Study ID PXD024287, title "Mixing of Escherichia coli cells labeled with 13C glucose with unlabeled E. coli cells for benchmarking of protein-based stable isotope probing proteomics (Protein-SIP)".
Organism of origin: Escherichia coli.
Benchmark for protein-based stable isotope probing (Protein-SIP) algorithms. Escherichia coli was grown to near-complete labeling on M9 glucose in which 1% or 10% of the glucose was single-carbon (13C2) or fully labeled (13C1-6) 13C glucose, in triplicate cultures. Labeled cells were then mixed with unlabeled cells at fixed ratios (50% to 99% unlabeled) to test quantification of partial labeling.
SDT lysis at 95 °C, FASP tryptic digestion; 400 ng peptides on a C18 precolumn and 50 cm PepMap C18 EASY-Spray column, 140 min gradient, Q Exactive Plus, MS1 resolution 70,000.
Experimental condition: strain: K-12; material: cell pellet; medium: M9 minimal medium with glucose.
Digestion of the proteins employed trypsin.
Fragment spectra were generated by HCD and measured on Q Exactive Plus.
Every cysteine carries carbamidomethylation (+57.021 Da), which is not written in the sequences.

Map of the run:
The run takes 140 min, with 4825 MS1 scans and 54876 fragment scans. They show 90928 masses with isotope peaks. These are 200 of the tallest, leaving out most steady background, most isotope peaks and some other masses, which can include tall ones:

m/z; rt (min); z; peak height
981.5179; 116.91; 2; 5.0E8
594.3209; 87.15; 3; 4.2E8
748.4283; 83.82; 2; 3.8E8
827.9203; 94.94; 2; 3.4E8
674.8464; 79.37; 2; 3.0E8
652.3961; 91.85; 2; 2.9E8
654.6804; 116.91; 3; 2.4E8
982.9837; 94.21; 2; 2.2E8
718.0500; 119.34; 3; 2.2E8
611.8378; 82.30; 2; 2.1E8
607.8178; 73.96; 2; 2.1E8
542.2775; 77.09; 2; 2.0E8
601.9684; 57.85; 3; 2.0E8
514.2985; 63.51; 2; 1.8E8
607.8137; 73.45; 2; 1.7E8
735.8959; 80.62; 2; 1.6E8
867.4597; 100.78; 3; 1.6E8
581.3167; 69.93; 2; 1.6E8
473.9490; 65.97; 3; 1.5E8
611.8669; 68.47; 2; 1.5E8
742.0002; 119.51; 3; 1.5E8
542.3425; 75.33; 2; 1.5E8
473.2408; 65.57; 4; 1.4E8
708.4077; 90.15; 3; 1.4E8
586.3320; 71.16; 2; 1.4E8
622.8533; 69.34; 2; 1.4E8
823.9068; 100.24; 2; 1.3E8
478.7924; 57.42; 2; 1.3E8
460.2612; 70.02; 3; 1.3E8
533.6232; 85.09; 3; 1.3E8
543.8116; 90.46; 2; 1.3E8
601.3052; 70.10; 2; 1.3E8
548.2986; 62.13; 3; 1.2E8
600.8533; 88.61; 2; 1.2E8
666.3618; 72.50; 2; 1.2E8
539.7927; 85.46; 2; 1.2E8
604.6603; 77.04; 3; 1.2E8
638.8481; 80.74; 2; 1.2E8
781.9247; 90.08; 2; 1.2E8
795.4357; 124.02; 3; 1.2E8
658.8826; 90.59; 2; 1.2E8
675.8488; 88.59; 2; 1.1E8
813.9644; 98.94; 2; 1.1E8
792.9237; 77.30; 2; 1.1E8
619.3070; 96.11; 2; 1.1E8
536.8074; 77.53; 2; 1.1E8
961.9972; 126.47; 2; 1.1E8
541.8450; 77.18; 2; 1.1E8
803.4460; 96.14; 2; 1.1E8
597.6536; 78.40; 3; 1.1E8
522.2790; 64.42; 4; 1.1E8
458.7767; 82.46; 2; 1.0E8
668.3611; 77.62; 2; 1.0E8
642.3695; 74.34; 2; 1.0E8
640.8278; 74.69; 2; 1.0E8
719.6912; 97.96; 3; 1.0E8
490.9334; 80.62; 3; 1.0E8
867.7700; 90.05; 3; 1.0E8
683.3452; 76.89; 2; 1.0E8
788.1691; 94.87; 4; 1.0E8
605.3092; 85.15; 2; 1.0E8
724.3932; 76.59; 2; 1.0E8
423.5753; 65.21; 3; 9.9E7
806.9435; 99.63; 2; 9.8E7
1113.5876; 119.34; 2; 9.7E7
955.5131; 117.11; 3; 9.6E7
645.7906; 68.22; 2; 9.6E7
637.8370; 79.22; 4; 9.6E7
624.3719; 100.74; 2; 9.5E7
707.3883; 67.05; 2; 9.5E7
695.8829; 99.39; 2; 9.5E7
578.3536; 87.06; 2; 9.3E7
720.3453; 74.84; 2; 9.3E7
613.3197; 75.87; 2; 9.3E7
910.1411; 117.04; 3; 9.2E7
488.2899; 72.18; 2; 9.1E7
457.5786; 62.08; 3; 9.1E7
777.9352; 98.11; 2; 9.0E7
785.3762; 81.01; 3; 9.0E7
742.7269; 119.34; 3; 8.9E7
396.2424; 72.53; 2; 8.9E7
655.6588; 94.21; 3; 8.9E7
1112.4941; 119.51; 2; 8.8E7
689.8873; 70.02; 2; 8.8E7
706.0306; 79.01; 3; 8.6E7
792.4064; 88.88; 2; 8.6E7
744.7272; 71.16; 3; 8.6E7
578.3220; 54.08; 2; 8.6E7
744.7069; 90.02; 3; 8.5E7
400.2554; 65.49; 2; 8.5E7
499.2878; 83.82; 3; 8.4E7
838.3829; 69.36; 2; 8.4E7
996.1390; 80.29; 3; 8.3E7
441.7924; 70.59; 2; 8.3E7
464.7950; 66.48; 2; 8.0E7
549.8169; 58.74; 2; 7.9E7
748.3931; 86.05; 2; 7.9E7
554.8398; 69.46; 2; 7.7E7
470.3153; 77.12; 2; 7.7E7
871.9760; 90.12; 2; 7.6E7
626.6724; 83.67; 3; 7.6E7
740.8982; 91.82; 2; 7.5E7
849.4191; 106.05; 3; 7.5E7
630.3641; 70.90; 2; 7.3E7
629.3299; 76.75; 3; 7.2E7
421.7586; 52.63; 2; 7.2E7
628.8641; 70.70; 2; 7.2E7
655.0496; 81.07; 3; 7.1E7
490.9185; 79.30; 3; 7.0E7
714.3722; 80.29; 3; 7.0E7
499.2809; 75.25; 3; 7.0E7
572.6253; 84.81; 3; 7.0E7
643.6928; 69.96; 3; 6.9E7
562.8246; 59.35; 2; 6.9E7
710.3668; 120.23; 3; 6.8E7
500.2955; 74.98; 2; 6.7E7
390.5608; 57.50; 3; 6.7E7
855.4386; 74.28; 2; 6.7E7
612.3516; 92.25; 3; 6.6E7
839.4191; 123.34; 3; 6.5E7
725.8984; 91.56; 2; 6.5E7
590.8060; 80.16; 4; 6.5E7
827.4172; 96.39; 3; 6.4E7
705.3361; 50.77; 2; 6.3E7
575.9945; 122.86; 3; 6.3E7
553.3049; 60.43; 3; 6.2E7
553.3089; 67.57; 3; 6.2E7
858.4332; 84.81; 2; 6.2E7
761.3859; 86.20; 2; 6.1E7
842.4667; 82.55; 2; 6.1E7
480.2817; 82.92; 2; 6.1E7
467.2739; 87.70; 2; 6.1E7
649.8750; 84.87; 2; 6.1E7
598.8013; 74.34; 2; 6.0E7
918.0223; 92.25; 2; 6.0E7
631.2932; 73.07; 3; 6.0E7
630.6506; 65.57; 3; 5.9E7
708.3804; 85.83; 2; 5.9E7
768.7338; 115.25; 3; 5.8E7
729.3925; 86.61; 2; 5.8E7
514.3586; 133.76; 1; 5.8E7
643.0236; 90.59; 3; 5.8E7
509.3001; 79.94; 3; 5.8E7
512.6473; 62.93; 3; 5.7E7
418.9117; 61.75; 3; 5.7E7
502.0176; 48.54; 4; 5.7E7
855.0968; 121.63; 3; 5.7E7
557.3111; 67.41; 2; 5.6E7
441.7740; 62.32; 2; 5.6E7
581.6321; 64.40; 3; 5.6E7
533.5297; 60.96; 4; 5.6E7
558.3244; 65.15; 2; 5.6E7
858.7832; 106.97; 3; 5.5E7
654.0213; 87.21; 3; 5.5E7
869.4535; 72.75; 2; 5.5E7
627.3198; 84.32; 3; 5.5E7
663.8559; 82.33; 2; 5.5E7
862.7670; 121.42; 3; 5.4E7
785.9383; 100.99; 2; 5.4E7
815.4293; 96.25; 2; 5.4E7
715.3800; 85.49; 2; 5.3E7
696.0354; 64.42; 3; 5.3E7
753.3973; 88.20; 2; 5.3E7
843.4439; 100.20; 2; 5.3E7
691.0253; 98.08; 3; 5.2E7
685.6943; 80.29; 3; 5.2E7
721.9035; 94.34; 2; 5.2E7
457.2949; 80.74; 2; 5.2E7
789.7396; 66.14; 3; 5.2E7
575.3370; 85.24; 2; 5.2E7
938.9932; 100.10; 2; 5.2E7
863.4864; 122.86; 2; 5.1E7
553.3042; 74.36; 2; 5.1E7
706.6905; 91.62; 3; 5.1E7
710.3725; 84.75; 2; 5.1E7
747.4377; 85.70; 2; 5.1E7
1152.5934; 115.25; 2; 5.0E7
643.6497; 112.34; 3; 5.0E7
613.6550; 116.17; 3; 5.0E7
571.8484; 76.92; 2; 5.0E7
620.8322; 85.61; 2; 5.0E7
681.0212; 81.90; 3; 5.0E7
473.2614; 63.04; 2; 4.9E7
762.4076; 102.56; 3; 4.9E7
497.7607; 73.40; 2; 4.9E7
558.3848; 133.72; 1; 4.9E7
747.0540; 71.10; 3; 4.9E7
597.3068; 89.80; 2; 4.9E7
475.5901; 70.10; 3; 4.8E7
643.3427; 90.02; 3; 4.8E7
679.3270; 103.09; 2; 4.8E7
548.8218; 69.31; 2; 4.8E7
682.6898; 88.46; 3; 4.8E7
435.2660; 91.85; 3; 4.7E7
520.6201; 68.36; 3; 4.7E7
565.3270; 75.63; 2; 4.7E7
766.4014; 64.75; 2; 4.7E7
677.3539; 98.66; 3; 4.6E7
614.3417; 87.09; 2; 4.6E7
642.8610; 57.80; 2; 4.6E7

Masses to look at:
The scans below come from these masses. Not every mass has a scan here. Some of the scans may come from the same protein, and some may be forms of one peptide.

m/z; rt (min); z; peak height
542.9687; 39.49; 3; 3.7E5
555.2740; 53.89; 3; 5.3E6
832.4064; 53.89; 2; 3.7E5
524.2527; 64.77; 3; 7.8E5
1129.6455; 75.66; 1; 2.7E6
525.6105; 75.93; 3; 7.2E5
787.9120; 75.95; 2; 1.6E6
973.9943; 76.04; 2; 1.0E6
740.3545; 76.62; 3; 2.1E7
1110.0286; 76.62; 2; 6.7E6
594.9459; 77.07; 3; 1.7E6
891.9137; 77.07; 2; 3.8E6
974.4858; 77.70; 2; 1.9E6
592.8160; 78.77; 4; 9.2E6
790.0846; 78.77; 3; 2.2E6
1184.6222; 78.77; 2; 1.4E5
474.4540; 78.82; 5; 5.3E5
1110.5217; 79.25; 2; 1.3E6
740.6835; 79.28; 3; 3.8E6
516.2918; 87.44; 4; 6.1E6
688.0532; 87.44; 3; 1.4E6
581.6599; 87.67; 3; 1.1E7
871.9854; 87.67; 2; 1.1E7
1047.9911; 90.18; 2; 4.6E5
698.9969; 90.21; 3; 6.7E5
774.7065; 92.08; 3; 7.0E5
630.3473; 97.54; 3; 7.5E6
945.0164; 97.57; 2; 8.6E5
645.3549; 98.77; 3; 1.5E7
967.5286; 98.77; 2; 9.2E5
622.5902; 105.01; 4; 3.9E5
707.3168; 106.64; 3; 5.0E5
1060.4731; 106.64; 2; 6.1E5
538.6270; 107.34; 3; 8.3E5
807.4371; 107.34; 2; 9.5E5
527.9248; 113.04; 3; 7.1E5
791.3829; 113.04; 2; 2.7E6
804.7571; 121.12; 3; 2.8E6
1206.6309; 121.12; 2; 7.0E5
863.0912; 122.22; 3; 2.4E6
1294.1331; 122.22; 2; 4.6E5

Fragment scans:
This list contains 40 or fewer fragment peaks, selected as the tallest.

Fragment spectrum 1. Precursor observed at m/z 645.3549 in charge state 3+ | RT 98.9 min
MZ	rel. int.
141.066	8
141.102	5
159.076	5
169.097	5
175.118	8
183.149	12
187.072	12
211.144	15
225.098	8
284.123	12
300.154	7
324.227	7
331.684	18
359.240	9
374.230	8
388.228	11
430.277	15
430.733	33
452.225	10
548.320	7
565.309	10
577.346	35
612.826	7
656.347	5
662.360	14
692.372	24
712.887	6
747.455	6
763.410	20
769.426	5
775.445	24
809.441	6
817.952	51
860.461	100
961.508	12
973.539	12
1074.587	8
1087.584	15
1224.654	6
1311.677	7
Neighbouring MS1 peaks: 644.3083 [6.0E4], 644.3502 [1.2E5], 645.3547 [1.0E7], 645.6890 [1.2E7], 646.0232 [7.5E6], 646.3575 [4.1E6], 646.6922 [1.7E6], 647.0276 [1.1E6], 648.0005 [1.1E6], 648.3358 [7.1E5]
Best candidate: ADLPLLSHNLPADFAALR
Match probability: 99%
Source protein: Threonine synthase (thrC, P00934)
Interpreted peaks:
  141.102 int(PA-CO)
  159.076 a(2)
  169.097 int(PA)
  175.118 y(1)
  183.149 int(LP-CO)
  187.072 b(2)
  211.144 int(LP)
  225.098 int(SH)
  284.123 int(PAD)
  300.154 b(3)
  324.227 int(LPL)
  359.240 y(3)
  430.277 y(4)
  430.733 y(8)++
  452.225 int(LSHN)
  548.320 int(PLLSH)
  577.346 y(5)
  612.826 y(11)++
  656.347 y(12)++
  662.360 int(PLLSHN)
  692.372 y(6)
  712.887 y(13)++
  763.410 y(7)
  769.426 y(14)++
  809.441 y(15)-NH3++
  817.952 y(15)++
  860.461 y(8)
  961.508 b(9)
  973.539 y(9)
  1074.587 b(10)
  1087.584 y(10)
  1224.654 y(11)
  1311.677 y(12)

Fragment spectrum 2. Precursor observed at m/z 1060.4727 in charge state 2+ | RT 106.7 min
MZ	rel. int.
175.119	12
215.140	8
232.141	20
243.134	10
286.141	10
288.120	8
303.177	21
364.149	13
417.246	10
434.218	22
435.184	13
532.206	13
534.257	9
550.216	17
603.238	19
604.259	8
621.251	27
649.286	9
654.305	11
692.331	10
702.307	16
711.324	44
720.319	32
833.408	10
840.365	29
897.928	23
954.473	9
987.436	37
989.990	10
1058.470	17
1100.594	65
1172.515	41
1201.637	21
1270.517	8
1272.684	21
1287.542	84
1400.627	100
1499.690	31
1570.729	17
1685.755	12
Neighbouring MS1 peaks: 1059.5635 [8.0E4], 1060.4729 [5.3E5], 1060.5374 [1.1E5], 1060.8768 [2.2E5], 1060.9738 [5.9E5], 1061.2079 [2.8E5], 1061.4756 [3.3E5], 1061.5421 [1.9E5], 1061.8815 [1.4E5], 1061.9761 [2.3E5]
Best candidate: ADFTDAVIDNAFEGGYMAGR
Match probability: 99%
Source protein: HTH-type transcriptional repressor PurR (purR, P0ACP8)
Interpreted peaks:
  175.119 y(1)
  232.141 y(2)
  286.141 int(DAV)
  288.120 int(TDA)
  303.177 y(3)
  364.149 int(DFT)
  434.218 y(4)
  435.184 b(4)
  532.206 b(5)-H2O
  550.216 b(5)
  603.238 b(6)-H2O
  621.251 b(6)
  654.305 y(6)
  702.307 b(7)-H2O
  711.324 y(7)
  720.319 b(7)
  833.408 b(8)
  840.365 y(8)
  987.436 y(9)
  1058.470 y(10)
  1172.515 y(11)
  1270.517 y(12)-NH3
  1287.542 y(12)
  1400.627 y(13)
  1499.690 y(14)
  1570.729 y(15)
  1685.755 y(16)
Likely co-fragmented peptide: ELLTQMGHLYGHVADELATPSSAILDIER, charge 3, m/z 1060.54; its peaks: b(2) 243.134, y(3) 417.246, y(10) 1100.594, y(11) 1201.637, y(12) 1272.684

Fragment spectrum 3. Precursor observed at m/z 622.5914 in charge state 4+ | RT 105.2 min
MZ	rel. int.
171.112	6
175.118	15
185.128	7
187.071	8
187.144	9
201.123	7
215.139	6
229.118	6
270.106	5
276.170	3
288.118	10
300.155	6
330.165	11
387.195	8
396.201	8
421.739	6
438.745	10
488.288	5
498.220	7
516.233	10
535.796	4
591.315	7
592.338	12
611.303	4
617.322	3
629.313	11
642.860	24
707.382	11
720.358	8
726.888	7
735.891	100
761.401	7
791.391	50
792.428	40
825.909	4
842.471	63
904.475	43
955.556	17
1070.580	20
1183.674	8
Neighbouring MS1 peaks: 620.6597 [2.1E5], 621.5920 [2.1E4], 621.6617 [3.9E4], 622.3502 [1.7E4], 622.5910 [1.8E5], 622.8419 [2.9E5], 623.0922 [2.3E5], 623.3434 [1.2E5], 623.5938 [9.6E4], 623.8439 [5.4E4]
Best candidate: FKESVEAILGETLDLPKELAER
Match probability: 99%
Source protein: Threonine synthase (thrC, P00934)
Interpreted peaks:
  171.112 int(LG)
  175.118 y(1)
  185.128 int(AI)
  187.071 int(GE)
  187.144 int(TL-CO)
  201.123 int(VE-CO)
  215.139 int(TL)
  229.118 int(VE)
  270.106 int(GET-H2O)
  276.170 b(2)
  288.118 int(GET)
  300.155 int(VEA)
  330.165 int(TLD)
  396.201 b(7)++
  421.739 y(7)++
  488.288 y(4)
  535.796 y(9)++
  591.315 b(5)
  592.338 y(10)++
  617.322 y(5)
  642.860 y(11)++
  707.382 y(12)++
  720.358 b(6)
  726.888 y(13)-H2O++
  735.891 y(13)++
  791.391 b(7)
  792.428 y(14)++
  842.471 y(7)
  904.475 b(8)
  955.556 y(8)
  1070.580 y(9)
  1183.674 y(10)

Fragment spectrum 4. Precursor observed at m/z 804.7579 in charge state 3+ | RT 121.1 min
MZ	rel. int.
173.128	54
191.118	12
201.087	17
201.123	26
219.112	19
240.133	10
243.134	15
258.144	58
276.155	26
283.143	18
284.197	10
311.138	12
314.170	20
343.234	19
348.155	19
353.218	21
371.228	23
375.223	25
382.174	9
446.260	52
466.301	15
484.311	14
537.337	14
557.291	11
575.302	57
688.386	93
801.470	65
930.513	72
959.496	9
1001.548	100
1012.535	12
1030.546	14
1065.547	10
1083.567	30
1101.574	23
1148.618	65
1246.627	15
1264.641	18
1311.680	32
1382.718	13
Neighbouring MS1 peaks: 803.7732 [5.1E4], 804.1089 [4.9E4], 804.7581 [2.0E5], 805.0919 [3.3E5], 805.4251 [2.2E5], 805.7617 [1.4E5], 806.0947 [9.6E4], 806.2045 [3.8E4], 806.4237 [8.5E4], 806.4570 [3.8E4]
Best candidate: SIGLLATSSEAAYFAEIIEAVEK
Match probability: 99%
Source protein: HTH-type transcriptional repressor PurR (purR, P0ACP8)
Interpreted peaks:
  173.128 a(2)
  191.118 int(FA-CO)
  201.087 int(EA)
  201.123 b(2)
  219.112 int(FA)
  240.133 b(3)-H2O
  243.134 int(EI)
  258.144 b(3)
  276.155 y(2)
  283.143 int(YF-CO)
  284.197 int(IGL)
  311.138 int(YF)
  314.170 int(AEI)
  343.234 a(4)
  348.155 int(FAE)
  353.218 b(4)-H2O
  371.228 b(4)
  375.223 y(3)
  382.174 int(AYF)
  446.260 y(4)
  466.301 b(5)-H2O
  484.311 b(5)
  537.337 b(6)-H2O
  557.291 y(5)-H2O
  575.302 y(5)
  688.386 y(6)
  801.470 y(7)
  930.513 y(8)
  959.496 b(10)
  1001.548 y(9)
  1012.535 b(11)-H2O
  1030.546 b(11)
  1083.567 b(12)-H2O
  1101.574 b(12)
  1148.618 y(10)
  1246.627 b(13)-H2O
  1264.641 b(13)
  1311.680 y(11)
  1382.718 y(12)

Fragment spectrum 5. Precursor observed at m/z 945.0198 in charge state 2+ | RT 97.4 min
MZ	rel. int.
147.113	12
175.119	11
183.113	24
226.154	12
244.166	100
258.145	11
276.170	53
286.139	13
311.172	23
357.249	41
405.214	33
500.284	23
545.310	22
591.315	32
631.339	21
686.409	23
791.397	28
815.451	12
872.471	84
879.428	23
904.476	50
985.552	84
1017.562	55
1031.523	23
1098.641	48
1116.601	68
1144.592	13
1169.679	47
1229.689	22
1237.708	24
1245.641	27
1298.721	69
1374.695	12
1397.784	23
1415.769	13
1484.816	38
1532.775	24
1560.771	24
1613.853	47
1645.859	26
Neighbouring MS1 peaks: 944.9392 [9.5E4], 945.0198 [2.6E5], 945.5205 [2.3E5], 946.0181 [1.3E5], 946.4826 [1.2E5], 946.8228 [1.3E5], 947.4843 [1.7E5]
Against scan 3, this peptide measures about 598.31 Da lighter. Shared peaks include that scan's b(2), b(5), b(7) and b(8). Moved by the same mass: that scan's y(7) to 244.166 (y(2) here), y(8) to 357.249 (y(3) here).
Best candidate: FKESVEAILGETLDLPK
Match probability: 99%
Source protein: Threonine synthase (thrC, P00934)
Interpreted peaks:
  147.113 y(1)
  226.154 y(2)-H2O
  244.166 y(2)
  258.145 int(KE)
  276.170 b(2)
  357.249 y(3)
  405.214 b(3)
  500.284 b(9)-H2O++
  591.315 b(5)
  686.409 y(6)
  791.397 b(7)
  815.451 y(7)
  872.471 y(8)
  904.476 b(8)
  985.552 y(9)
  1017.562 b(9)
  1098.641 y(10)
  1169.679 y(11)
  1298.721 y(12)
  1397.784 y(13)
  1484.816 y(14)
  1532.775 b(14)
  1613.853 y(15)
  1645.859 b(15)

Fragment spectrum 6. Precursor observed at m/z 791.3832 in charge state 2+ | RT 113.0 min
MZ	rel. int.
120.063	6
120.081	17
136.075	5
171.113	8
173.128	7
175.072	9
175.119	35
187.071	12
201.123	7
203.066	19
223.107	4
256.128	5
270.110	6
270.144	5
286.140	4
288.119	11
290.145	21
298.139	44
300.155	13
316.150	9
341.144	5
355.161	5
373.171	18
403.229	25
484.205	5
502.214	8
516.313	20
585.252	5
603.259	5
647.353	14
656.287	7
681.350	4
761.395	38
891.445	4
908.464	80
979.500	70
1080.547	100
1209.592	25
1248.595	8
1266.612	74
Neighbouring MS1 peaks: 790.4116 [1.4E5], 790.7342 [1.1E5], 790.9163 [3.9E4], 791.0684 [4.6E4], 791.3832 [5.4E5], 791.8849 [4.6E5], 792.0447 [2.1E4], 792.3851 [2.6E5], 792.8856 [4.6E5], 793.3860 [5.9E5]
Best candidate: DSLGETAFNMLLDR
Match probability: 99%
Source protein: HTH-type transcriptional repressor PurR (purR, P0ACP8)
Interpreted peaks:
  120.081 imm. F
  171.113 int(LG)
  173.128 int(SL-CO)
  175.072 a(2)
  175.119 y(1)
  187.071 int(GE)
  201.123 int(SL)
  203.066 b(2)
  270.110 int(GET-H2O)
  288.119 int(GET)
  290.145 y(2)
  298.139 b(3)-H2O
  300.155 int(LGE)
  316.150 b(3)
  355.161 b(4)-H2O
  373.171 b(4)
  403.229 y(3)
  484.205 b(5)-H2O
  502.214 b(5)
  516.313 y(4)
  585.252 b(6)-H2O
  603.259 b(6)
  647.353 y(5)
  656.287 b(7)-H2O
  681.350 y(12)-H2O++
  761.395 y(6)
  891.445 y(7)-NH3
  908.464 y(7)
  979.500 y(8)
  1080.547 y(9)
  1209.592 y(10)
  1248.595 y(11)-H2O
  1266.612 y(11)

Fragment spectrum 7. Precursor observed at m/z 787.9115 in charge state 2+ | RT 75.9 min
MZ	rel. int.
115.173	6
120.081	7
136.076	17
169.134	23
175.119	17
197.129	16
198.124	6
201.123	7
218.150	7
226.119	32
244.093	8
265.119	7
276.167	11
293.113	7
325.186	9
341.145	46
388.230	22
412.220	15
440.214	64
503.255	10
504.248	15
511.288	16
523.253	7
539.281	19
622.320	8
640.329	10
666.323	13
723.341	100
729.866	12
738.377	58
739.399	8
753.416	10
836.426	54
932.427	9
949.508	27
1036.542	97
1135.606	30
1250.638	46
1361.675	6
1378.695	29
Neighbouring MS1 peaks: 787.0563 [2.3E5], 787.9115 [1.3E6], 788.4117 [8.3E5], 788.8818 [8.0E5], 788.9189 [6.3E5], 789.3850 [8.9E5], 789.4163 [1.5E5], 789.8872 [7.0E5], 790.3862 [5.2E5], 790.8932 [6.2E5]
Best candidate: VPQDVSLIGYDNVR
Match probability: 99%
Source protein: HTH-type transcriptional repressor PurR (purR, P0ACP8)
Interpreted peaks:
  136.076 imm. Y
  169.134 a(2)
  175.119 y(1)
  197.129 b(2)
  198.124 int(PQ-CO)
  201.123 int(SL)
  226.119 int(PQ)
  244.093 int(QD)
  325.186 b(3)
  341.145 int(PQD)
  388.230 y(3)
  412.220 a(4)
  440.214 b(4)
  503.255 y(4)
  511.288 a(5)
  539.281 b(5)
  640.329 int(PQDVSL)
  666.323 y(5)
  723.341 y(6)
  729.866 y(13)-NH3++
  738.377 y(13)++
  739.399 b(7)
  836.426 y(7)
  949.508 y(8)
  1036.542 y(9)
  1135.606 y(10)
  1250.638 y(11)
  1361.675 y(12)-NH3
  1378.695 y(12)

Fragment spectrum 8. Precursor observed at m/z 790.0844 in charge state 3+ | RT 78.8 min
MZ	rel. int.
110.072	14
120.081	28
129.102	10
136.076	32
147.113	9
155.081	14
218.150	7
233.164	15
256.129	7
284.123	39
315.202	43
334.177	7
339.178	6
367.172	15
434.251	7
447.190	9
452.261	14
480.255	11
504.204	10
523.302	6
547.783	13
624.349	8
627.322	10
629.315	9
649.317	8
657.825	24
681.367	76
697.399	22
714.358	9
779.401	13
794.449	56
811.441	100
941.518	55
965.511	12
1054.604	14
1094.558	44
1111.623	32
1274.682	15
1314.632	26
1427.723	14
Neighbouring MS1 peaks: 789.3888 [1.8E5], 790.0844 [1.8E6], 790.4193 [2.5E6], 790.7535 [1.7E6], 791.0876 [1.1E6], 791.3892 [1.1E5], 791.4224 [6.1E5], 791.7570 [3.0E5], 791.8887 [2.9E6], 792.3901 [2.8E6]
Best candidate: ALRDQLNPGEYGLFLGTAHPAK
Match probability: 99%
Source protein: Threonine synthase (thrC, P00934)
Interpreted peaks:
  110.072 imm. H
  120.081 imm. F
  129.102 y(1)-H2O
  136.076 imm. Y
  147.113 y(1)
  155.081 int(PG)
  218.150 y(2)
  284.123 int(PGE)
  315.202 y(3)
  334.177 int(YGL)
  367.172 int(GTAH)
  434.251 y(4)-H2O
  447.190 int(PGEY)
  452.261 y(4)
  504.204 int(PGEYG)
  523.302 y(5)
  547.783 b(10)++
  624.349 y(6)
  629.315 b(11)++
  649.317 b(12)-NH3++
  657.825 b(12)++
  681.367 y(7)
  697.399 b(6)
  779.401 y(15)++
  794.449 y(8)
  811.441 b(7)
  941.518 y(9)
  965.511 b(9)
  1054.604 y(10)
  1094.558 b(10)
  1111.623 y(11)
  1274.682 y(12)
  1314.632 b(12)
  1427.723 b(13)

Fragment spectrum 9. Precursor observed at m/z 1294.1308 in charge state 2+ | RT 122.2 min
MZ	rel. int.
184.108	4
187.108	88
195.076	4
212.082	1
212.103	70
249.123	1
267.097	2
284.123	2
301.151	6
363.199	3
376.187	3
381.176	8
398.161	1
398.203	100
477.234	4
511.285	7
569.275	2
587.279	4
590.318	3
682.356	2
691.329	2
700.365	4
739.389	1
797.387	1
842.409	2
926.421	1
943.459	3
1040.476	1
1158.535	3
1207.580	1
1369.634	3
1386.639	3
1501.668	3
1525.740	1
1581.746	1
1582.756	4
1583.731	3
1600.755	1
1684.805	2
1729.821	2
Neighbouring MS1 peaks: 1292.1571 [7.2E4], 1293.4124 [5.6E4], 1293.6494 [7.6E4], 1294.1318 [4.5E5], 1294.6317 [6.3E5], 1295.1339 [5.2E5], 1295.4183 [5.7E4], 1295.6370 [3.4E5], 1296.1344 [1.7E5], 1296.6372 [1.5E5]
Best candidate: ALSEWLNENTDLDVTFIDIPNPA
Match probability: 99%
Source protein: GTP cyclohydrolase 1 type 2 homolog (ybgI, P0AFP8)
Interpreted peaks:
  184.108 int(PN-CO)
  187.108 y(2)
  212.103 int(PN)
  249.123 int(TF)
  284.123 y(3)-NH3
  301.151 y(3)
  376.187 int(FID)
  381.176 y(4)-NH3
  398.203 y(4)
  477.234 int(TFID)
  511.285 y(5)
  569.275 b(5)-H2O
  587.279 b(5)
  682.356 b(6)-H2O
  700.365 b(6)
  739.389 y(7)
  797.387 b(7)-NH3
  926.421 b(8)-NH3
  943.459 b(8)
  1040.476 b(9)-NH3
  1158.535 b(10)
  1369.634 b(12)-NH3
  1386.639 b(12)
  1501.668 b(13)
  1582.756 b(14)-H2O
  1583.731 b(14)-NH3
  1600.755 b(14)

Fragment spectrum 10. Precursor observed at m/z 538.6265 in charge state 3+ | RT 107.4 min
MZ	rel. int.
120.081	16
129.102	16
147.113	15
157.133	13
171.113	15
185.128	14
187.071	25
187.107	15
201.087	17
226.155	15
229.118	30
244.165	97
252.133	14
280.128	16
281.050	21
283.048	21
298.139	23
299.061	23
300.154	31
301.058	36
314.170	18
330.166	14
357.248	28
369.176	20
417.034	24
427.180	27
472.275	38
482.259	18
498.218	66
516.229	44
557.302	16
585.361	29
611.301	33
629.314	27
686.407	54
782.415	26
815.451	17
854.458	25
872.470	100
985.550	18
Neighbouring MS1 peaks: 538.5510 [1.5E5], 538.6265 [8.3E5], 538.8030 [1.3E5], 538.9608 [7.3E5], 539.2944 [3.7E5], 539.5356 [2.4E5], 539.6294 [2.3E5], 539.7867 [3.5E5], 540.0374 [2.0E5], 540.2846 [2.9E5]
Relative to scan 5, the neutral mass is about 275.17 Da lighter. Recurring here: that scan's y(1), y(2), y(3), y(6), y(7), y(8) and y(9). Moved by the same mass: scan 5's b(7) to 516.229 (b(5) here), b(8) to 629.314 (b(6) here).
Best candidate: ESVEAILGETLDLPK
Match probability: 99%
Source protein: Threonine synthase (thrC, P00934)
Interpreted peaks:
  129.102 y(1)-H2O
  147.113 y(1)
  157.133 int(AI-CO)
  171.113 int(LG)
  185.128 int(AI)
  187.071 int(GE)
  187.107 int(SV)
  201.087 int(EA)
  226.155 y(2)-H2O
  229.118 int(VE)
  244.165 y(2)
  298.139 b(3)-H2O
  300.154 int(VEA)
  314.170 int(EAI)
  330.166 int(TLD)
  357.248 y(3)
  427.180 b(4)-H2O
  472.275 y(4)
  498.218 b(5)-H2O
  516.229 b(5)
  585.361 y(5)
  611.301 b(6)-H2O
  629.314 b(6)
  686.407 y(6)
  815.451 y(7)
  854.458 y(8)-H2O
  872.470 y(8)
  985.550 y(9)

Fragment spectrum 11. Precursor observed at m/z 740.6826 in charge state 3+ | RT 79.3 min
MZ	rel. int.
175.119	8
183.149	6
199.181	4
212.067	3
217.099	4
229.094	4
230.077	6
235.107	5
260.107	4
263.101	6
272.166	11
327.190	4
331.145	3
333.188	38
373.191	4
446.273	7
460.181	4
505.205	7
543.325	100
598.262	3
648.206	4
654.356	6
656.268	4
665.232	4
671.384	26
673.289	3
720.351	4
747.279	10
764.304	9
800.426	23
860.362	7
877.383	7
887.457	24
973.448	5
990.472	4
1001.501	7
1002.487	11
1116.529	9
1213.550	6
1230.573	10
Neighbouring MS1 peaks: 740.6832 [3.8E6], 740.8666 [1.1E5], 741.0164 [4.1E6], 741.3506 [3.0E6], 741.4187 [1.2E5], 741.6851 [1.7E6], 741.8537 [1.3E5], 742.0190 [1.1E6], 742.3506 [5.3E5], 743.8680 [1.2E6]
Best candidate: FDGNACVLLNNN(deam)SEQPIGTR
Match probability: 50%
Competing matches: FDGNACVLLNN(deam)NSEQPIGTR, probability 45%
Source protein: Large ribosomal subunit protein uL14 (rplN, P0ADY5)
Interpreted peaks (best match):
  175.119 y(1)
  229.094 int(NN)
  230.077 int(NN(deam))
  235.107 a(2)
  260.107 int(CV)
  263.101 b(2)
  272.166 y(5)++
  327.190 y(6)-H2O++
  331.145 int(ACV)
  333.188 y(3)
  373.191 int(CVL)
  446.273 y(4)
  505.205 b(5)
  543.325 y(5)
  648.206 b(6)-NH3
  654.356 y(6)-NH3
  665.232 b(6)
  671.384 y(6)
  747.279 b(7)-NH3
  764.304 b(7)
  800.426 y(7)
  860.362 b(8)-NH3
  877.383 b(8)
  887.457 y(8)
  973.448 b(9)-NH3
  990.472 b(9)
  1002.487 y(9)
  1116.529 y(10)
  1213.550 y(11)-NH3
  1230.573 y(11)

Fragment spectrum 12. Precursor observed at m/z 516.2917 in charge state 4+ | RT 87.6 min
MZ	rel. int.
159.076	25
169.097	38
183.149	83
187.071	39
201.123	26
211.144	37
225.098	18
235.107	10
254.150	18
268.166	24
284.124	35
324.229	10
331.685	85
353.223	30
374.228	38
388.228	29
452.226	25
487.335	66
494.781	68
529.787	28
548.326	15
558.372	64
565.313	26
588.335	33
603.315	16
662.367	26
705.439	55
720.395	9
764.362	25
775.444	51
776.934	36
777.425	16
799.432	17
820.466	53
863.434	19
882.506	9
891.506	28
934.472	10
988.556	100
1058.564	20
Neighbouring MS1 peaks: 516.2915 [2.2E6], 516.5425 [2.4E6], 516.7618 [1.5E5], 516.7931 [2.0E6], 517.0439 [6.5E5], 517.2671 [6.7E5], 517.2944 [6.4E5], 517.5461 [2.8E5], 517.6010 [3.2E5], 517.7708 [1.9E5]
Compared with scan 1, this peptide measures about 128.09 Da heavier. The peaks in common include scan 1's b(2). Shifted by that mass: scan 1's y(3) to 487.335 (y(4) here), y(4) to 558.372 (y(5) here), y(5) to 705.439 (y(6) here), y(6) to 820.466 (y(7) here), y(7) to 891.506 (y(8) here).
Best candidate: ADLPLLSHNLPADFAALRK
Match probability: 99%
Source protein: Threonine synthase (thrC, P00934)
Interpreted peaks:
  159.076 a(2)
  169.097 int(PA)
  183.149 int(LP-CO)
  187.071 b(2)
  201.123 int(LS)
  211.144 int(LP)
  225.098 int(SH)
  284.124 int(PAD)
  324.229 int(LPL)
  353.223 y(6)++
  452.226 int(LSHN)
  487.335 y(4)
  494.781 y(9)++
  558.372 y(5)
  588.335 y(16)+++
  705.439 y(6)
  720.395 y(13)++
  776.934 y(14)++
  820.466 y(7)
  891.506 y(8)
  988.556 y(9)

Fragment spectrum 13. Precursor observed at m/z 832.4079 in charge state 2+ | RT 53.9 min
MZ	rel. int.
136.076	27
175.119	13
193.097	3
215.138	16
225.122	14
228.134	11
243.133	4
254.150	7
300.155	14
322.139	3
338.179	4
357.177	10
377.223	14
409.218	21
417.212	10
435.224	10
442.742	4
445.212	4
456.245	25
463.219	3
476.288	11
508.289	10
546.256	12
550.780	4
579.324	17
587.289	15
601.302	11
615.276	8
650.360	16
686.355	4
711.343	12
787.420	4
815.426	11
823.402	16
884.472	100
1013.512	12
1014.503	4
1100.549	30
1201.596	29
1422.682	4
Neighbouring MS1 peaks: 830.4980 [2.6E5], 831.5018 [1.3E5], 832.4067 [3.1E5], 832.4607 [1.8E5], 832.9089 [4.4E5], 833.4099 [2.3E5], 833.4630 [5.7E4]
Best candidate: ELGYTSEPHAAVAYR
Match probability: 99%
Source protein: Threonine synthase (thrC, P00934)
Interpreted peaks:
  136.076 imm. Y
  175.119 y(1)
  215.138 a(2)
  225.122 b(2)-H2O
  243.133 b(2)
  300.155 b(3)
  322.139 int(GYT)
  338.179 y(2)
  409.218 y(3)
  435.224 a(4)
  442.742 y(8)++
  445.212 b(4)-H2O
  463.219 b(4)
  508.289 y(4)
  546.256 b(5)-H2O
  550.780 y(10)++
  579.324 y(5)
  601.302 y(11)++
  650.360 y(6)
  711.343 y(13)++
  787.420 y(7)
  823.402 precursor-H2O++
  884.472 y(8)
  1013.512 y(9)
  1100.549 y(10)
  1201.596 y(11)

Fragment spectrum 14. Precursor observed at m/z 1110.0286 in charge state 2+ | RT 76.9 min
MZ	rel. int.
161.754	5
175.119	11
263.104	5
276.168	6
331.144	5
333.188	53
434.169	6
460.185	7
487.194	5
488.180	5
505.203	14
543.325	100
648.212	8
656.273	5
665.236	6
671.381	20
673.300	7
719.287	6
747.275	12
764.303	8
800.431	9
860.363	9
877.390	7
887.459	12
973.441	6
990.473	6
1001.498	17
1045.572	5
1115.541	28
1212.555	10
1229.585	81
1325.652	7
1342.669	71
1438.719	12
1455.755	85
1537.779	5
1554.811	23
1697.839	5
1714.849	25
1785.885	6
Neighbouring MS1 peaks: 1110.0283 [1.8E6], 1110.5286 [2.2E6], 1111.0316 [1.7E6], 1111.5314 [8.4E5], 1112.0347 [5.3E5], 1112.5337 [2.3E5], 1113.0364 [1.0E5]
Best candidate: FDGNACVLLNNNSEQPIGTR
Match probability: 99%
Source protein: Large ribosomal subunit protein uL14 (rplN, P0ADY5)
Interpreted peaks:
  175.119 y(1)
  263.104 b(2)
  276.168 y(2)
  331.144 int(ACV)
  333.188 y(3)
  434.169 b(4)
  487.194 b(5)-H2O
  488.180 b(5)-NH3
  505.203 b(5)
  543.325 y(5)
  648.212 b(6)-NH3
  665.236 b(6)
  671.381 y(6)
  747.275 b(7)-NH3
  764.303 b(7)
  800.431 y(7)
  860.363 b(8)-NH3
  877.390 b(8)
  887.459 y(8)
  973.441 b(9)-NH3
  990.473 b(9)
  1001.498 y(9)
  1115.541 y(10)
  1212.555 y(11)-NH3
  1229.585 y(11)
  1325.652 y(12)-NH3
  1342.669 y(12)
  1438.719 y(13)-NH3
  1455.755 y(13)
  1537.779 y(14)-NH3
  1554.811 y(14)
  1697.839 y(15)-NH3
  1714.849 y(15)
  1785.885 y(16)

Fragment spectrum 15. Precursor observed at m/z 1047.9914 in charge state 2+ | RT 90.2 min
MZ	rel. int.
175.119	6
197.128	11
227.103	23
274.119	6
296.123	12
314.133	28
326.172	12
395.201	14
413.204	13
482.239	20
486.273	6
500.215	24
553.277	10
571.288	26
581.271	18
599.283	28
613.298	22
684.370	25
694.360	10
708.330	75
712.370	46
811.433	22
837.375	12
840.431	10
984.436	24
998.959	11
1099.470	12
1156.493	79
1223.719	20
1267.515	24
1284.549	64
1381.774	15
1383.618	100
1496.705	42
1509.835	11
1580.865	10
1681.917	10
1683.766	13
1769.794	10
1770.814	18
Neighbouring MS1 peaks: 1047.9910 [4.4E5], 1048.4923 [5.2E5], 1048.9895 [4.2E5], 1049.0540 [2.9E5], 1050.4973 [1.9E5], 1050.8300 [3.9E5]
Best candidate: VPESWIVQGDFEPESGYR
Match probability: 99%
Source protein: HTH-type transcriptional repressor PurR (purR, P0ACP8)
Interpreted peaks:
  175.119 y(1)
  197.128 b(2)
  227.103 int(PE)
  274.119 int(SW)
  296.123 int(PES-H2O)
  314.133 int(PES)
  326.172 b(3)
  395.201 y(3)
  413.204 b(4)
  482.239 y(4)
  486.273 int(SWIV)
  500.215 int(PESW)
  571.288 a(5)
  581.271 b(5)-H2O
  599.283 b(5)
  613.298 int(PESWI)
  684.370 a(6)
  694.360 b(6)-H2O
  708.330 y(6)
  712.370 b(6)
  811.433 b(7)
  837.375 y(7)
  984.436 y(8)
  1099.470 y(9)
  1156.493 y(10)
  1267.515 y(11)-NH3
  1284.549 y(11)
  1383.618 y(12)
  1496.705 y(13)
  1683.766 b(15)-NH3

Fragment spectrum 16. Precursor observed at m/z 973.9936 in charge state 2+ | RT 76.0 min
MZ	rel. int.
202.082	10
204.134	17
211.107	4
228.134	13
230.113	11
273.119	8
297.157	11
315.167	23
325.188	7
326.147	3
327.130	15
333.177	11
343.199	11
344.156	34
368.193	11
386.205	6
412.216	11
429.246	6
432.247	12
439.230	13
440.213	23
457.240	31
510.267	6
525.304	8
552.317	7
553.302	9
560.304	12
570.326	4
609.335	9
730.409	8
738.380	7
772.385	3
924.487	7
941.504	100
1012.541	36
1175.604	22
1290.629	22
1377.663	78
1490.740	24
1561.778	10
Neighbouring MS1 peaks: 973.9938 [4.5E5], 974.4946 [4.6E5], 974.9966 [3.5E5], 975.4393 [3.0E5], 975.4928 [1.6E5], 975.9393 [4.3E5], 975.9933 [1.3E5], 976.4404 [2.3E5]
Best candidate: LNSAAISDYAPNGLQVEGK
Match probability: 99%
Source protein: GTP cyclohydrolase 1 type 2 homolog (ybgI, P0AFP8)
Interpreted peaks:
  202.082 int(NS)
  204.134 y(2)
  211.107 b(2)-NH3
  228.134 b(2)
  230.113 int(SAA)
  273.119 int(NSA)
  297.157 b(3)-H2O
  315.167 b(3)
  333.177 y(3)
  343.199 int(SAAI)
  344.156 int(NSAA)
  368.193 b(4)-H2O
  386.205 b(4)
  429.246 a(5)
  432.247 y(4)
  439.230 b(5)-H2O
  440.213 b(5)-NH3
  457.240 b(5)
  510.267 int(PNGLQ)
  552.317 b(6)-H2O
  553.302 b(6)-NH3
  560.304 y(5)
  570.326 b(6)
  609.335 int(PNGLQV)
  730.409 y(7)
  772.385 b(8)
  924.487 y(9)-NH3
  941.504 y(9)
  1012.541 y(10)
  1175.604 y(11)
  1290.629 y(12)
  1377.663 y(13)
  1490.740 y(14)
  1561.778 y(15)

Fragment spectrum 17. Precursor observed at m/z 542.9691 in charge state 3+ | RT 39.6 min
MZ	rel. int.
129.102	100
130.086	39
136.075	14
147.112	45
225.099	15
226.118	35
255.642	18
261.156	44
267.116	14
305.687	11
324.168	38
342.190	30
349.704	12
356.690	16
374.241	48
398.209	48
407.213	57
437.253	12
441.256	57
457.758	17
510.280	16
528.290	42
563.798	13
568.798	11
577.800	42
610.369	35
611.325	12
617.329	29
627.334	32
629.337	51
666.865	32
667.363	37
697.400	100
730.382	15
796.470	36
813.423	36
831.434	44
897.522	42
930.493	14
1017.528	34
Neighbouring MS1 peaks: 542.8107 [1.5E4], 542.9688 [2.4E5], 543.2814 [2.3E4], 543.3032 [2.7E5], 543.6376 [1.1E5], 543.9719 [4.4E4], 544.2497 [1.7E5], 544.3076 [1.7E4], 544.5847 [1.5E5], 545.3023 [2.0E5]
Best candidate: RANVSTTTVSHVINK
Match probability: 99%
Source protein: HTH-type transcriptional repressor PurR (purR, P0ACP8)
Interpreted peaks:
  129.102 y(1)-H2O
  130.086 y(1)-NH3
  147.112 y(1)
  225.099 int(SH)
  255.642 b(5)-H2O++
  261.156 y(2)
  305.687 y(5)++
  324.168 int(VSH)
  342.190 b(3)
  356.690 b(7)-H2O++
  374.241 y(3)
  407.213 b(8)-H2O++
  437.253 int(SHVI)
  441.256 b(4)
  510.280 b(5)-H2O
  528.290 b(5)
  568.798 b(11)-H2O++
  577.800 b(11)++
  610.369 y(5)
  611.325 b(6)-H2O
  627.334 b(12)++
  629.337 b(6)
  697.400 y(6)
  730.382 b(7)
  796.470 y(7)
  813.423 b(8)-H2O
  831.434 b(8)
  897.522 y(8)
  930.493 b(9)
  1017.528 b(10)

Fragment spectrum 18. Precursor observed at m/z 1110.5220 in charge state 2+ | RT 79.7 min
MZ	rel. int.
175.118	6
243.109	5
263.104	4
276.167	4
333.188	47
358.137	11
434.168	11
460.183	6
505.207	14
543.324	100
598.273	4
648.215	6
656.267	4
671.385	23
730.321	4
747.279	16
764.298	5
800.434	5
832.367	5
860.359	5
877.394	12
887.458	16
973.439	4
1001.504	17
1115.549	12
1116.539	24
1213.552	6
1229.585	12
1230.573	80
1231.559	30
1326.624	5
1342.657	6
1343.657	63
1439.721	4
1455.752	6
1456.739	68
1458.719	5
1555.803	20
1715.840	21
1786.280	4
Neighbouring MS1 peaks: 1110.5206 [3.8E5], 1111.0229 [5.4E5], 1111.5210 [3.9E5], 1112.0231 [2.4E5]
Against scan 14, the neutral mass is about 0.99 Da heavier. Shared peaks include that scan's y(1), y(2), y(3), y(5), y(6), y(7), y(8) and y(9). Moved by the same mass: scan 14's y(10) to 1116.539, y(11) to 1230.573, y(12) to 1343.657, y(13) to 1456.739, y(14) to 1555.803.
Best candidate: FDGNACVLLNN(deam)NSEQPIGTR
Match probability: 60%
Competing matches: FDGNACVLLN(deam)NNSEQPIGTR, probability 40%
Source protein: Large ribosomal subunit protein uL14 (rplN, P0ADY5)
Interpreted peaks (best match):
  175.118 y(1)
  243.109 int(GNA)
  263.104 b(2)
  276.167 y(2)
  333.188 y(3)
  358.137 int(DGNA)
  434.168 b(4)
  505.207 b(5)
  543.324 y(5)
  648.215 b(6)-NH3
  671.385 y(6)
  747.279 b(7)-NH3
  764.298 b(7)
  800.434 y(7)
  860.359 b(8)-NH3
  877.394 b(8)
  887.458 y(8)
  973.439 b(9)-NH3
  1001.504 y(9)
  1116.539 y(10)
  1213.552 y(11)-NH3
  1230.573 y(11)
  1326.624 y(12)-NH3
  1343.657 y(12)
  1439.721 y(13)-NH3
  1456.739 y(13)
  1555.803 y(14)
  1715.840 y(15)

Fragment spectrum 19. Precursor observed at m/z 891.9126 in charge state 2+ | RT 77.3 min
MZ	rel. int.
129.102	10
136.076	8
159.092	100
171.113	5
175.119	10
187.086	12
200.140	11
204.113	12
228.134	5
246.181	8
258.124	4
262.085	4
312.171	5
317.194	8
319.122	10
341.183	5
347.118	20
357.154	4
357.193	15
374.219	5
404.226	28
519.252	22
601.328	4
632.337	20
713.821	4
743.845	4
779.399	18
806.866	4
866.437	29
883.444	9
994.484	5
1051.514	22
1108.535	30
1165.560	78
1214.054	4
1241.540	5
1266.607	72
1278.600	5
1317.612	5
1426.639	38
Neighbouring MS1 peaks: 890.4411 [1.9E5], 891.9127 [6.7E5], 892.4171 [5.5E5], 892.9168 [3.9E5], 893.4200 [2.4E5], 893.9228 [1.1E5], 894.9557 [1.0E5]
Best candidate: VAWCTGGGQSFIDSAAR
Match probability: 99%
Source protein: GTP cyclohydrolase 1 type 2 homolog (ybgI, P0AFP8)
Interpreted peaks:
  159.092 imm. W
  171.113 b(2)
  175.119 y(1)
  258.124 int(AW)
  262.085 int(CT)
  317.194 y(3)
  319.122 int(WC-CO)
  347.118 int(WC)
  357.193 b(3)
  404.226 y(4)
  519.252 y(5)
  632.337 y(6)
  713.821 y(14)++
  779.399 y(7)
  806.866 y(15)++
  866.437 y(8)
  994.484 y(9)
  1051.514 y(10)
  1108.535 y(11)
  1165.560 y(12)
  1266.607 y(13)
  1426.639 y(14)

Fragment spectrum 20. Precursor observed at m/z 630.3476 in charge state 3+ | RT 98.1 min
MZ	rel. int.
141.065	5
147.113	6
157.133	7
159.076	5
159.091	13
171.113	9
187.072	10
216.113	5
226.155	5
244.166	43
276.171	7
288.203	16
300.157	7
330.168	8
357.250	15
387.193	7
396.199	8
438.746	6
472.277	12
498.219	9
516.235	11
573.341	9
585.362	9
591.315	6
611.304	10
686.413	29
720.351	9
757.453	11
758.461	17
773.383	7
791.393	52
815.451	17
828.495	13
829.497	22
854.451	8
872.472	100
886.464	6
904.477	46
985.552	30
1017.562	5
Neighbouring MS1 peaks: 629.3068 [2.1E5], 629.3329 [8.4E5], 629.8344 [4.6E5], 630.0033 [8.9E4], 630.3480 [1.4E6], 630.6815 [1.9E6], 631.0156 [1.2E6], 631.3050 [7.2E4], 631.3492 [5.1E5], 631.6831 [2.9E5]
The same neutral mass as scan 5, in a different charge state. Shared peaks include that scan's b(9), y(1), y(2), y(3), y(6), y(7), y(8) and y(9).
Best candidate: FKESVEAILGETLDLPK
Match probability: 99%
Source protein: Threonine synthase (thrC, P00934)
Interpreted peaks:
  147.113 y(1)
  159.076 int(GE-CO)
  171.113 int(LG)
  187.072 int(GE)
  226.155 y(2)-H2O
  244.166 y(2)
  276.171 b(2)
  300.157 int(VEA)
  330.168 int(TLD)
  357.250 y(3)
  387.193 b(7)-H2O++
  396.199 b(7)++
  472.277 y(4)
  585.362 y(5)
  591.315 b(5)
  686.413 y(6)
  720.351 b(6)
  773.383 b(7)-H2O
  791.393 b(7)
  815.451 y(7)
  872.472 y(8)
  886.464 b(8)-H2O
  904.477 b(8)
  985.552 y(9)
  1017.562 b(9)

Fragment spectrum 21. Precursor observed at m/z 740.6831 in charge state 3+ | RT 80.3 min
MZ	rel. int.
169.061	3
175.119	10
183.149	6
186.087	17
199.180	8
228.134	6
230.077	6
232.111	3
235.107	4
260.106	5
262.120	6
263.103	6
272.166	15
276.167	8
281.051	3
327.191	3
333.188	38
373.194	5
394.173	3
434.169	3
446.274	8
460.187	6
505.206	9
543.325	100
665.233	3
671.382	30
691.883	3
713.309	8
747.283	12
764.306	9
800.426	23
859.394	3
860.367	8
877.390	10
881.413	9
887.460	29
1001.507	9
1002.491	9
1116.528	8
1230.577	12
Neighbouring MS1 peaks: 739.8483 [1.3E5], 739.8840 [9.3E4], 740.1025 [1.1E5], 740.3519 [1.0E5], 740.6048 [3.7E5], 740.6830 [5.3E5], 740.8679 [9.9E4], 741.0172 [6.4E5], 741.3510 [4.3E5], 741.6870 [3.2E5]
Best candidate: FDGNACVLLNNN(deam)SEQPIGTR
Match probability: 50%
Competing matches: FDGNACVLLNN(deam)NSEQPIGTR, probability 45%
Source protein: Large ribosomal subunit protein uL14 (rplN, P0ADY5)
Interpreted peaks (best match):
  175.119 y(1)
  186.087 int(NA)
  228.134 int(LN)
  230.077 int(NN(deam))
  232.111 int(CV-CO)
  235.107 a(2)
  260.106 int(CV)
  263.103 b(2)
  272.166 y(5)++
  276.167 y(2)
  327.191 y(6)-H2O++
  333.188 y(3)
  434.169 b(4)
  446.274 y(4)
  505.206 b(5)
  543.325 y(5)
  665.233 b(6)
  671.382 y(6)
  747.283 b(7)-NH3
  764.306 b(7)
  800.426 y(7)
  860.367 b(8)-NH3
  877.390 b(8)
  887.460 y(8)
  1002.491 y(9)
  1116.528 y(10)
  1230.577 y(11)

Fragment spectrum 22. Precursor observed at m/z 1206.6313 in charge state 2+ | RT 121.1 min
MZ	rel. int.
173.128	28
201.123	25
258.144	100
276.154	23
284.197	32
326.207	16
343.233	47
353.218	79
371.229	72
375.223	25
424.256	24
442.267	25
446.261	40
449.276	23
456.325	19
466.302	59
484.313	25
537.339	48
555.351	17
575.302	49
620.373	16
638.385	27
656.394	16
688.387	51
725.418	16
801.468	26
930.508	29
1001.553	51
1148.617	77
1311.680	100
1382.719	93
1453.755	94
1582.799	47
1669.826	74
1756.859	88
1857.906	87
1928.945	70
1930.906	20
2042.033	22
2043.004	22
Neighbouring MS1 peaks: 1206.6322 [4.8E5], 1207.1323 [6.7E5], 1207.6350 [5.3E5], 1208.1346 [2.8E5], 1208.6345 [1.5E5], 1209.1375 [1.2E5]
The same neutral mass as scan 4, in a different charge state and at about the same time. Shared peaks include that scan's y(5), y(6), y(7), y(8), y(9), y(10), y(11) and y(12).
Best candidate: SIGLLATSSEAAYFAEIIEAVEK
Match probability: 99%
Source protein: HTH-type transcriptional repressor PurR (purR, P0ACP8)
Interpreted peaks:
  173.128 a(2)
  201.123 b(2)
  258.144 b(3)
  276.154 y(2)
  284.197 int(IGL)
  343.233 a(4)
  353.218 b(4)-H2O
  371.229 b(4)
  375.223 y(3)
  446.261 y(4)
  466.302 b(5)-H2O
  484.313 b(5)
  537.339 b(6)-H2O
  555.351 b(6)
  575.302 y(5)
  638.385 b(7)-H2O
  656.394 b(7)
  688.387 y(6)
  725.418 b(8)-H2O
  801.468 y(7)
  930.508 y(8)
  1001.553 y(9)
  1148.617 y(10)
  1311.680 y(11)
  1382.719 y(12)
  1453.755 y(13)
  1582.799 y(14)
  1669.826 y(15)
  1756.859 y(16)
  1857.906 y(17)
  1928.945 y(18)
  2042.033 y(19)

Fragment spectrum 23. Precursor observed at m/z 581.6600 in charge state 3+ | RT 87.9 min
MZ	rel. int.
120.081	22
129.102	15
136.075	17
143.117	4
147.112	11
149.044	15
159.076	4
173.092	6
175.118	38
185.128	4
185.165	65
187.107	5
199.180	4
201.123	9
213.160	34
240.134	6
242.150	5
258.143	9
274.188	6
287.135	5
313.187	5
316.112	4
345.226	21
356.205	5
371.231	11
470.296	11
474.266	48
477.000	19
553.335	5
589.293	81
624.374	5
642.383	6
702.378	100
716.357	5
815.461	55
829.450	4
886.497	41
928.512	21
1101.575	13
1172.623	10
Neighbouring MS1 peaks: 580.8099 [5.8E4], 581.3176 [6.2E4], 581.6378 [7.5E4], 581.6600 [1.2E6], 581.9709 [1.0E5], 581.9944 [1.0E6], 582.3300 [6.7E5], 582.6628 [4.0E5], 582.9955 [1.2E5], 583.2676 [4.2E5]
Best candidate: IVTGVTASQALLDEAVR
Match probability: 99%
Source protein: GTP cyclohydrolase 1 type 2 homolog (ybgI, P0AFP8)
Interpreted peaks:
  159.076 int(TG)
  173.092 int(TA)
  175.118 y(1)
  185.128 int(AL)
  185.165 a(2)
  201.123 int(VT)
  213.160 b(2)
  240.134 int(VTG-H2O)
  258.143 int(VTG)
  274.188 y(2)
  287.135 int(ASQ)
  313.187 int(QAL)
  316.112 int(DEA)
  345.226 y(3)
  371.231 b(4)
  470.296 b(5)
  474.266 y(4)
  553.335 b(6)-H2O
  589.293 y(5)
  624.374 b(7)-H2O
  642.383 b(7)
  702.378 y(6)
  815.461 y(7)
  886.497 y(8)
  928.512 b(10)
  1101.575 y(10)
  1172.623 y(11)

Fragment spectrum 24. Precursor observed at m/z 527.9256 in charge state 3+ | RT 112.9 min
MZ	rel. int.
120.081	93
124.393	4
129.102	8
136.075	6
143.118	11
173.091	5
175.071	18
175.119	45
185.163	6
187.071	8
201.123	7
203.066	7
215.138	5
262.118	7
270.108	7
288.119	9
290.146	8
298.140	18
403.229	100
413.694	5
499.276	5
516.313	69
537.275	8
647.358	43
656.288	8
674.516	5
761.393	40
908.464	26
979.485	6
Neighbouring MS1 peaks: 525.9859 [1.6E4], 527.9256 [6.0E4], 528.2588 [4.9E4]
The same neutral mass as scan 6, at another charge and at about the same time. The peaks in common include that scan's b(2), y(1), y(2), y(3), y(4), y(5), y(6) and y(7).
Best candidate: DSLGETAFNMLLDR
Match probability: 99%
Source protein: HTH-type transcriptional repressor PurR (purR, P0ACP8)
Interpreted peaks:
  120.081 imm. F
  173.091 int(TA)
  175.071 a(2)
  175.119 y(1)
  187.071 int(GE)
  201.123 int(SL)
  203.066 b(2)
  262.118 int(FN)
  270.108 int(GET-H2O)
  288.119 int(GET)
  290.146 y(2)
  298.140 b(3)-H2O
  403.229 y(3)
  516.313 y(4)
  647.358 y(5)
  656.288 b(7)-H2O
  761.393 y(6)
  908.464 y(7)

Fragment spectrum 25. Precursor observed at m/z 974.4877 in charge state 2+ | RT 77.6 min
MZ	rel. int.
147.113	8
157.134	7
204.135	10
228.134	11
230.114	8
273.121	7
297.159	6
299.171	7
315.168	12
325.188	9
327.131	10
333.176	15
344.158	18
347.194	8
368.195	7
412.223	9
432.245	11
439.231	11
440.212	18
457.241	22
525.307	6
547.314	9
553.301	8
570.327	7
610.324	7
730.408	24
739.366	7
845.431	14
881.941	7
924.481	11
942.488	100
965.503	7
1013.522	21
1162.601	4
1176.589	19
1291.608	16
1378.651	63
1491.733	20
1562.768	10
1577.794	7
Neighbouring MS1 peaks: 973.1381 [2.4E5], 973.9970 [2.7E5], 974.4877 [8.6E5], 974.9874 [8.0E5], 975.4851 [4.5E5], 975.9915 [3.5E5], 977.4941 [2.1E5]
Against scan 16, the neutral mass is about 0.99 Da heavier. The peaks in common include scan 16's b(2), b(3), b(5), b(6), y(2), y(3), y(4) and y(7). Shifted by that mass: scan 16's y(9) to 942.488, y(10) to 1013.522, y(11) to 1176.589, y(12) to 1291.608, y(13) to 1378.651.
Best candidate: LNSAAISDYAPN(deam)GLQVEGK
Match probability: 99%
Source protein: GTP cyclohydrolase 1 type 2 homolog (ybgI, P0AFP8)
Interpreted peaks:
  147.113 y(1)
  204.135 y(2)
  228.134 b(2)
  230.114 int(SAA)
  273.121 int(NSA)
  297.159 b(3)-H2O
  299.171 int(GLQ)
  315.168 b(3)
  333.176 y(3)
  344.158 int(NSAA)
  368.195 b(4)-H2O
  432.245 y(4)
  439.231 b(5)-H2O
  440.212 b(5)-NH3
  457.241 b(5)
  553.301 b(6)-NH3
  570.327 b(6)
  610.324 int(PN(deam)GLQV)
  730.408 y(7)
  845.431 y(8)
  924.481 y(9)-H2O
  942.488 y(9)
  1013.522 y(10)
  1176.589 y(11)
  1291.608 y(12)
  1378.651 y(13)
  1491.733 y(14)
  1562.768 y(15)

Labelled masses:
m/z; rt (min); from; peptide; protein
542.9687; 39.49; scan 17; RANVSTTTVSHVINK; purR
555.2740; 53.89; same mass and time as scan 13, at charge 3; ELGYTSEPHAAVAYR; thrC
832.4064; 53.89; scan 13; ELGYTSEPHAAVAYR; thrC
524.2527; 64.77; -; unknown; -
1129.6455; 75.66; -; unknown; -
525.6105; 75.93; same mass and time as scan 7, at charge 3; VPQDVSLIGYDNVR; purR
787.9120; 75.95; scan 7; VPQDVSLIGYDNVR; purR
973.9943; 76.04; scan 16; LNSAAISDYAPNGLQVEGK; ybgI
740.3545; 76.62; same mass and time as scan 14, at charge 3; FDGNACVLLNNNSEQPIGTR; rplN
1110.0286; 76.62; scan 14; FDGNACVLLNNNSEQPIGTR; rplN
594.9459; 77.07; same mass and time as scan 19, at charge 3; VAWCTGGGQSFIDSAAR; ybgI
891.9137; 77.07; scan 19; VAWCTGGGQSFIDSAAR; ybgI
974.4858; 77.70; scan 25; LNSAAISDYAPN(deam)GLQVEGK; ybgI
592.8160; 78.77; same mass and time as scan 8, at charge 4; ALRDQLNPGEYGLFLGTAHPAK; thrC
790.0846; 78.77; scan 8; ALRDQLNPGEYGLFLGTAHPAK; thrC
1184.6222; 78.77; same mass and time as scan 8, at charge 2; ALRDQLNPGEYGLFLGTAHPAK; thrC
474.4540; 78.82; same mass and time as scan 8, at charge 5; ALRDQLNPGEYGLFLGTAHPAK; thrC
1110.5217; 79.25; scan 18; FDGNACVLLNN(deam)NSEQPIGTR (site uncertain); rplN
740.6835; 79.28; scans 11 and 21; FDGNACVLLNNN(deam)SEQPIGTR (site uncertain); rplN
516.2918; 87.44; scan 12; ADLPLLSHNLPADFAALRK; thrC
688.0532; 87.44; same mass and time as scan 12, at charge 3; ADLPLLSHNLPADFAALRK; thrC
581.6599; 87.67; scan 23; IVTGVTASQALLDEAVR; ybgI
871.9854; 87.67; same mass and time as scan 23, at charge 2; IVTGVTASQALLDEAVR; ybgI
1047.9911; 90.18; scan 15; VPESWIVQGDFEPESGYR; purR
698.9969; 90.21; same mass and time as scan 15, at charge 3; VPESWIVQGDFEPESGYR; purR
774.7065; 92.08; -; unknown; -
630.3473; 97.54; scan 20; FKESVEAILGETLDLPK; thrC
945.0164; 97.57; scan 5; FKESVEAILGETLDLPK; thrC
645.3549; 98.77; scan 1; ADLPLLSHNLPADFAALR; thrC
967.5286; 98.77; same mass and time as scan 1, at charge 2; ADLPLLSHNLPADFAALR; thrC
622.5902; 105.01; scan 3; FKESVEAILGETLDLPKELAER; thrC
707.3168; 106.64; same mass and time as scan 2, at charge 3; ADFTDAVIDNAFEGGYMAGR; purR
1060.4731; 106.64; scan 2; ADFTDAVIDNAFEGGYMAGR; purR
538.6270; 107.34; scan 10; ESVEAILGETLDLPK; thrC
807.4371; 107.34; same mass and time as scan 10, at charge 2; ESVEAILGETLDLPK; thrC
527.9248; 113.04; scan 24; DSLGETAFNMLLDR; purR
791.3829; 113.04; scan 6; DSLGETAFNMLLDR; purR
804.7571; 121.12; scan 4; SIGLLATSSEAAYFAEIIEAVEK; purR
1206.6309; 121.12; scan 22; SIGLLATSSEAAYFAEIIEAVEK; purR
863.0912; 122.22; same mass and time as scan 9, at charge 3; ALSEWLNENTDLDVTFIDIPNPA; ybgI
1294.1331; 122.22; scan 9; ALSEWLNENTDLDVTFIDIPNPA; ybgI

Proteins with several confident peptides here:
- Scans 1, 3, 5, 8, 10, 12, 13 and 20: 7 peptides of Threonine synthase (thrC, P00934). These scans cover residues 345-422 of its 428 residues.
- Scans 2, 4, 6, 7, 15, 17, 22 and 24: 6 peptides of HTH-type transcriptional repressor PurR (purR, P0ACP8). These scans cover residues 10-24, 61-83, 152-171, 211-228, 265-278 and 295-308 of its 341 residues.
- Scans 9, 16, 19, 23 and 25: 4 peptides of GTP cyclohydrolase 1 type 2 homolog (ybgI, P0AFP8). These scans cover residues 14-32, 38-54, 168-184 and 225-247 of its 247 residues.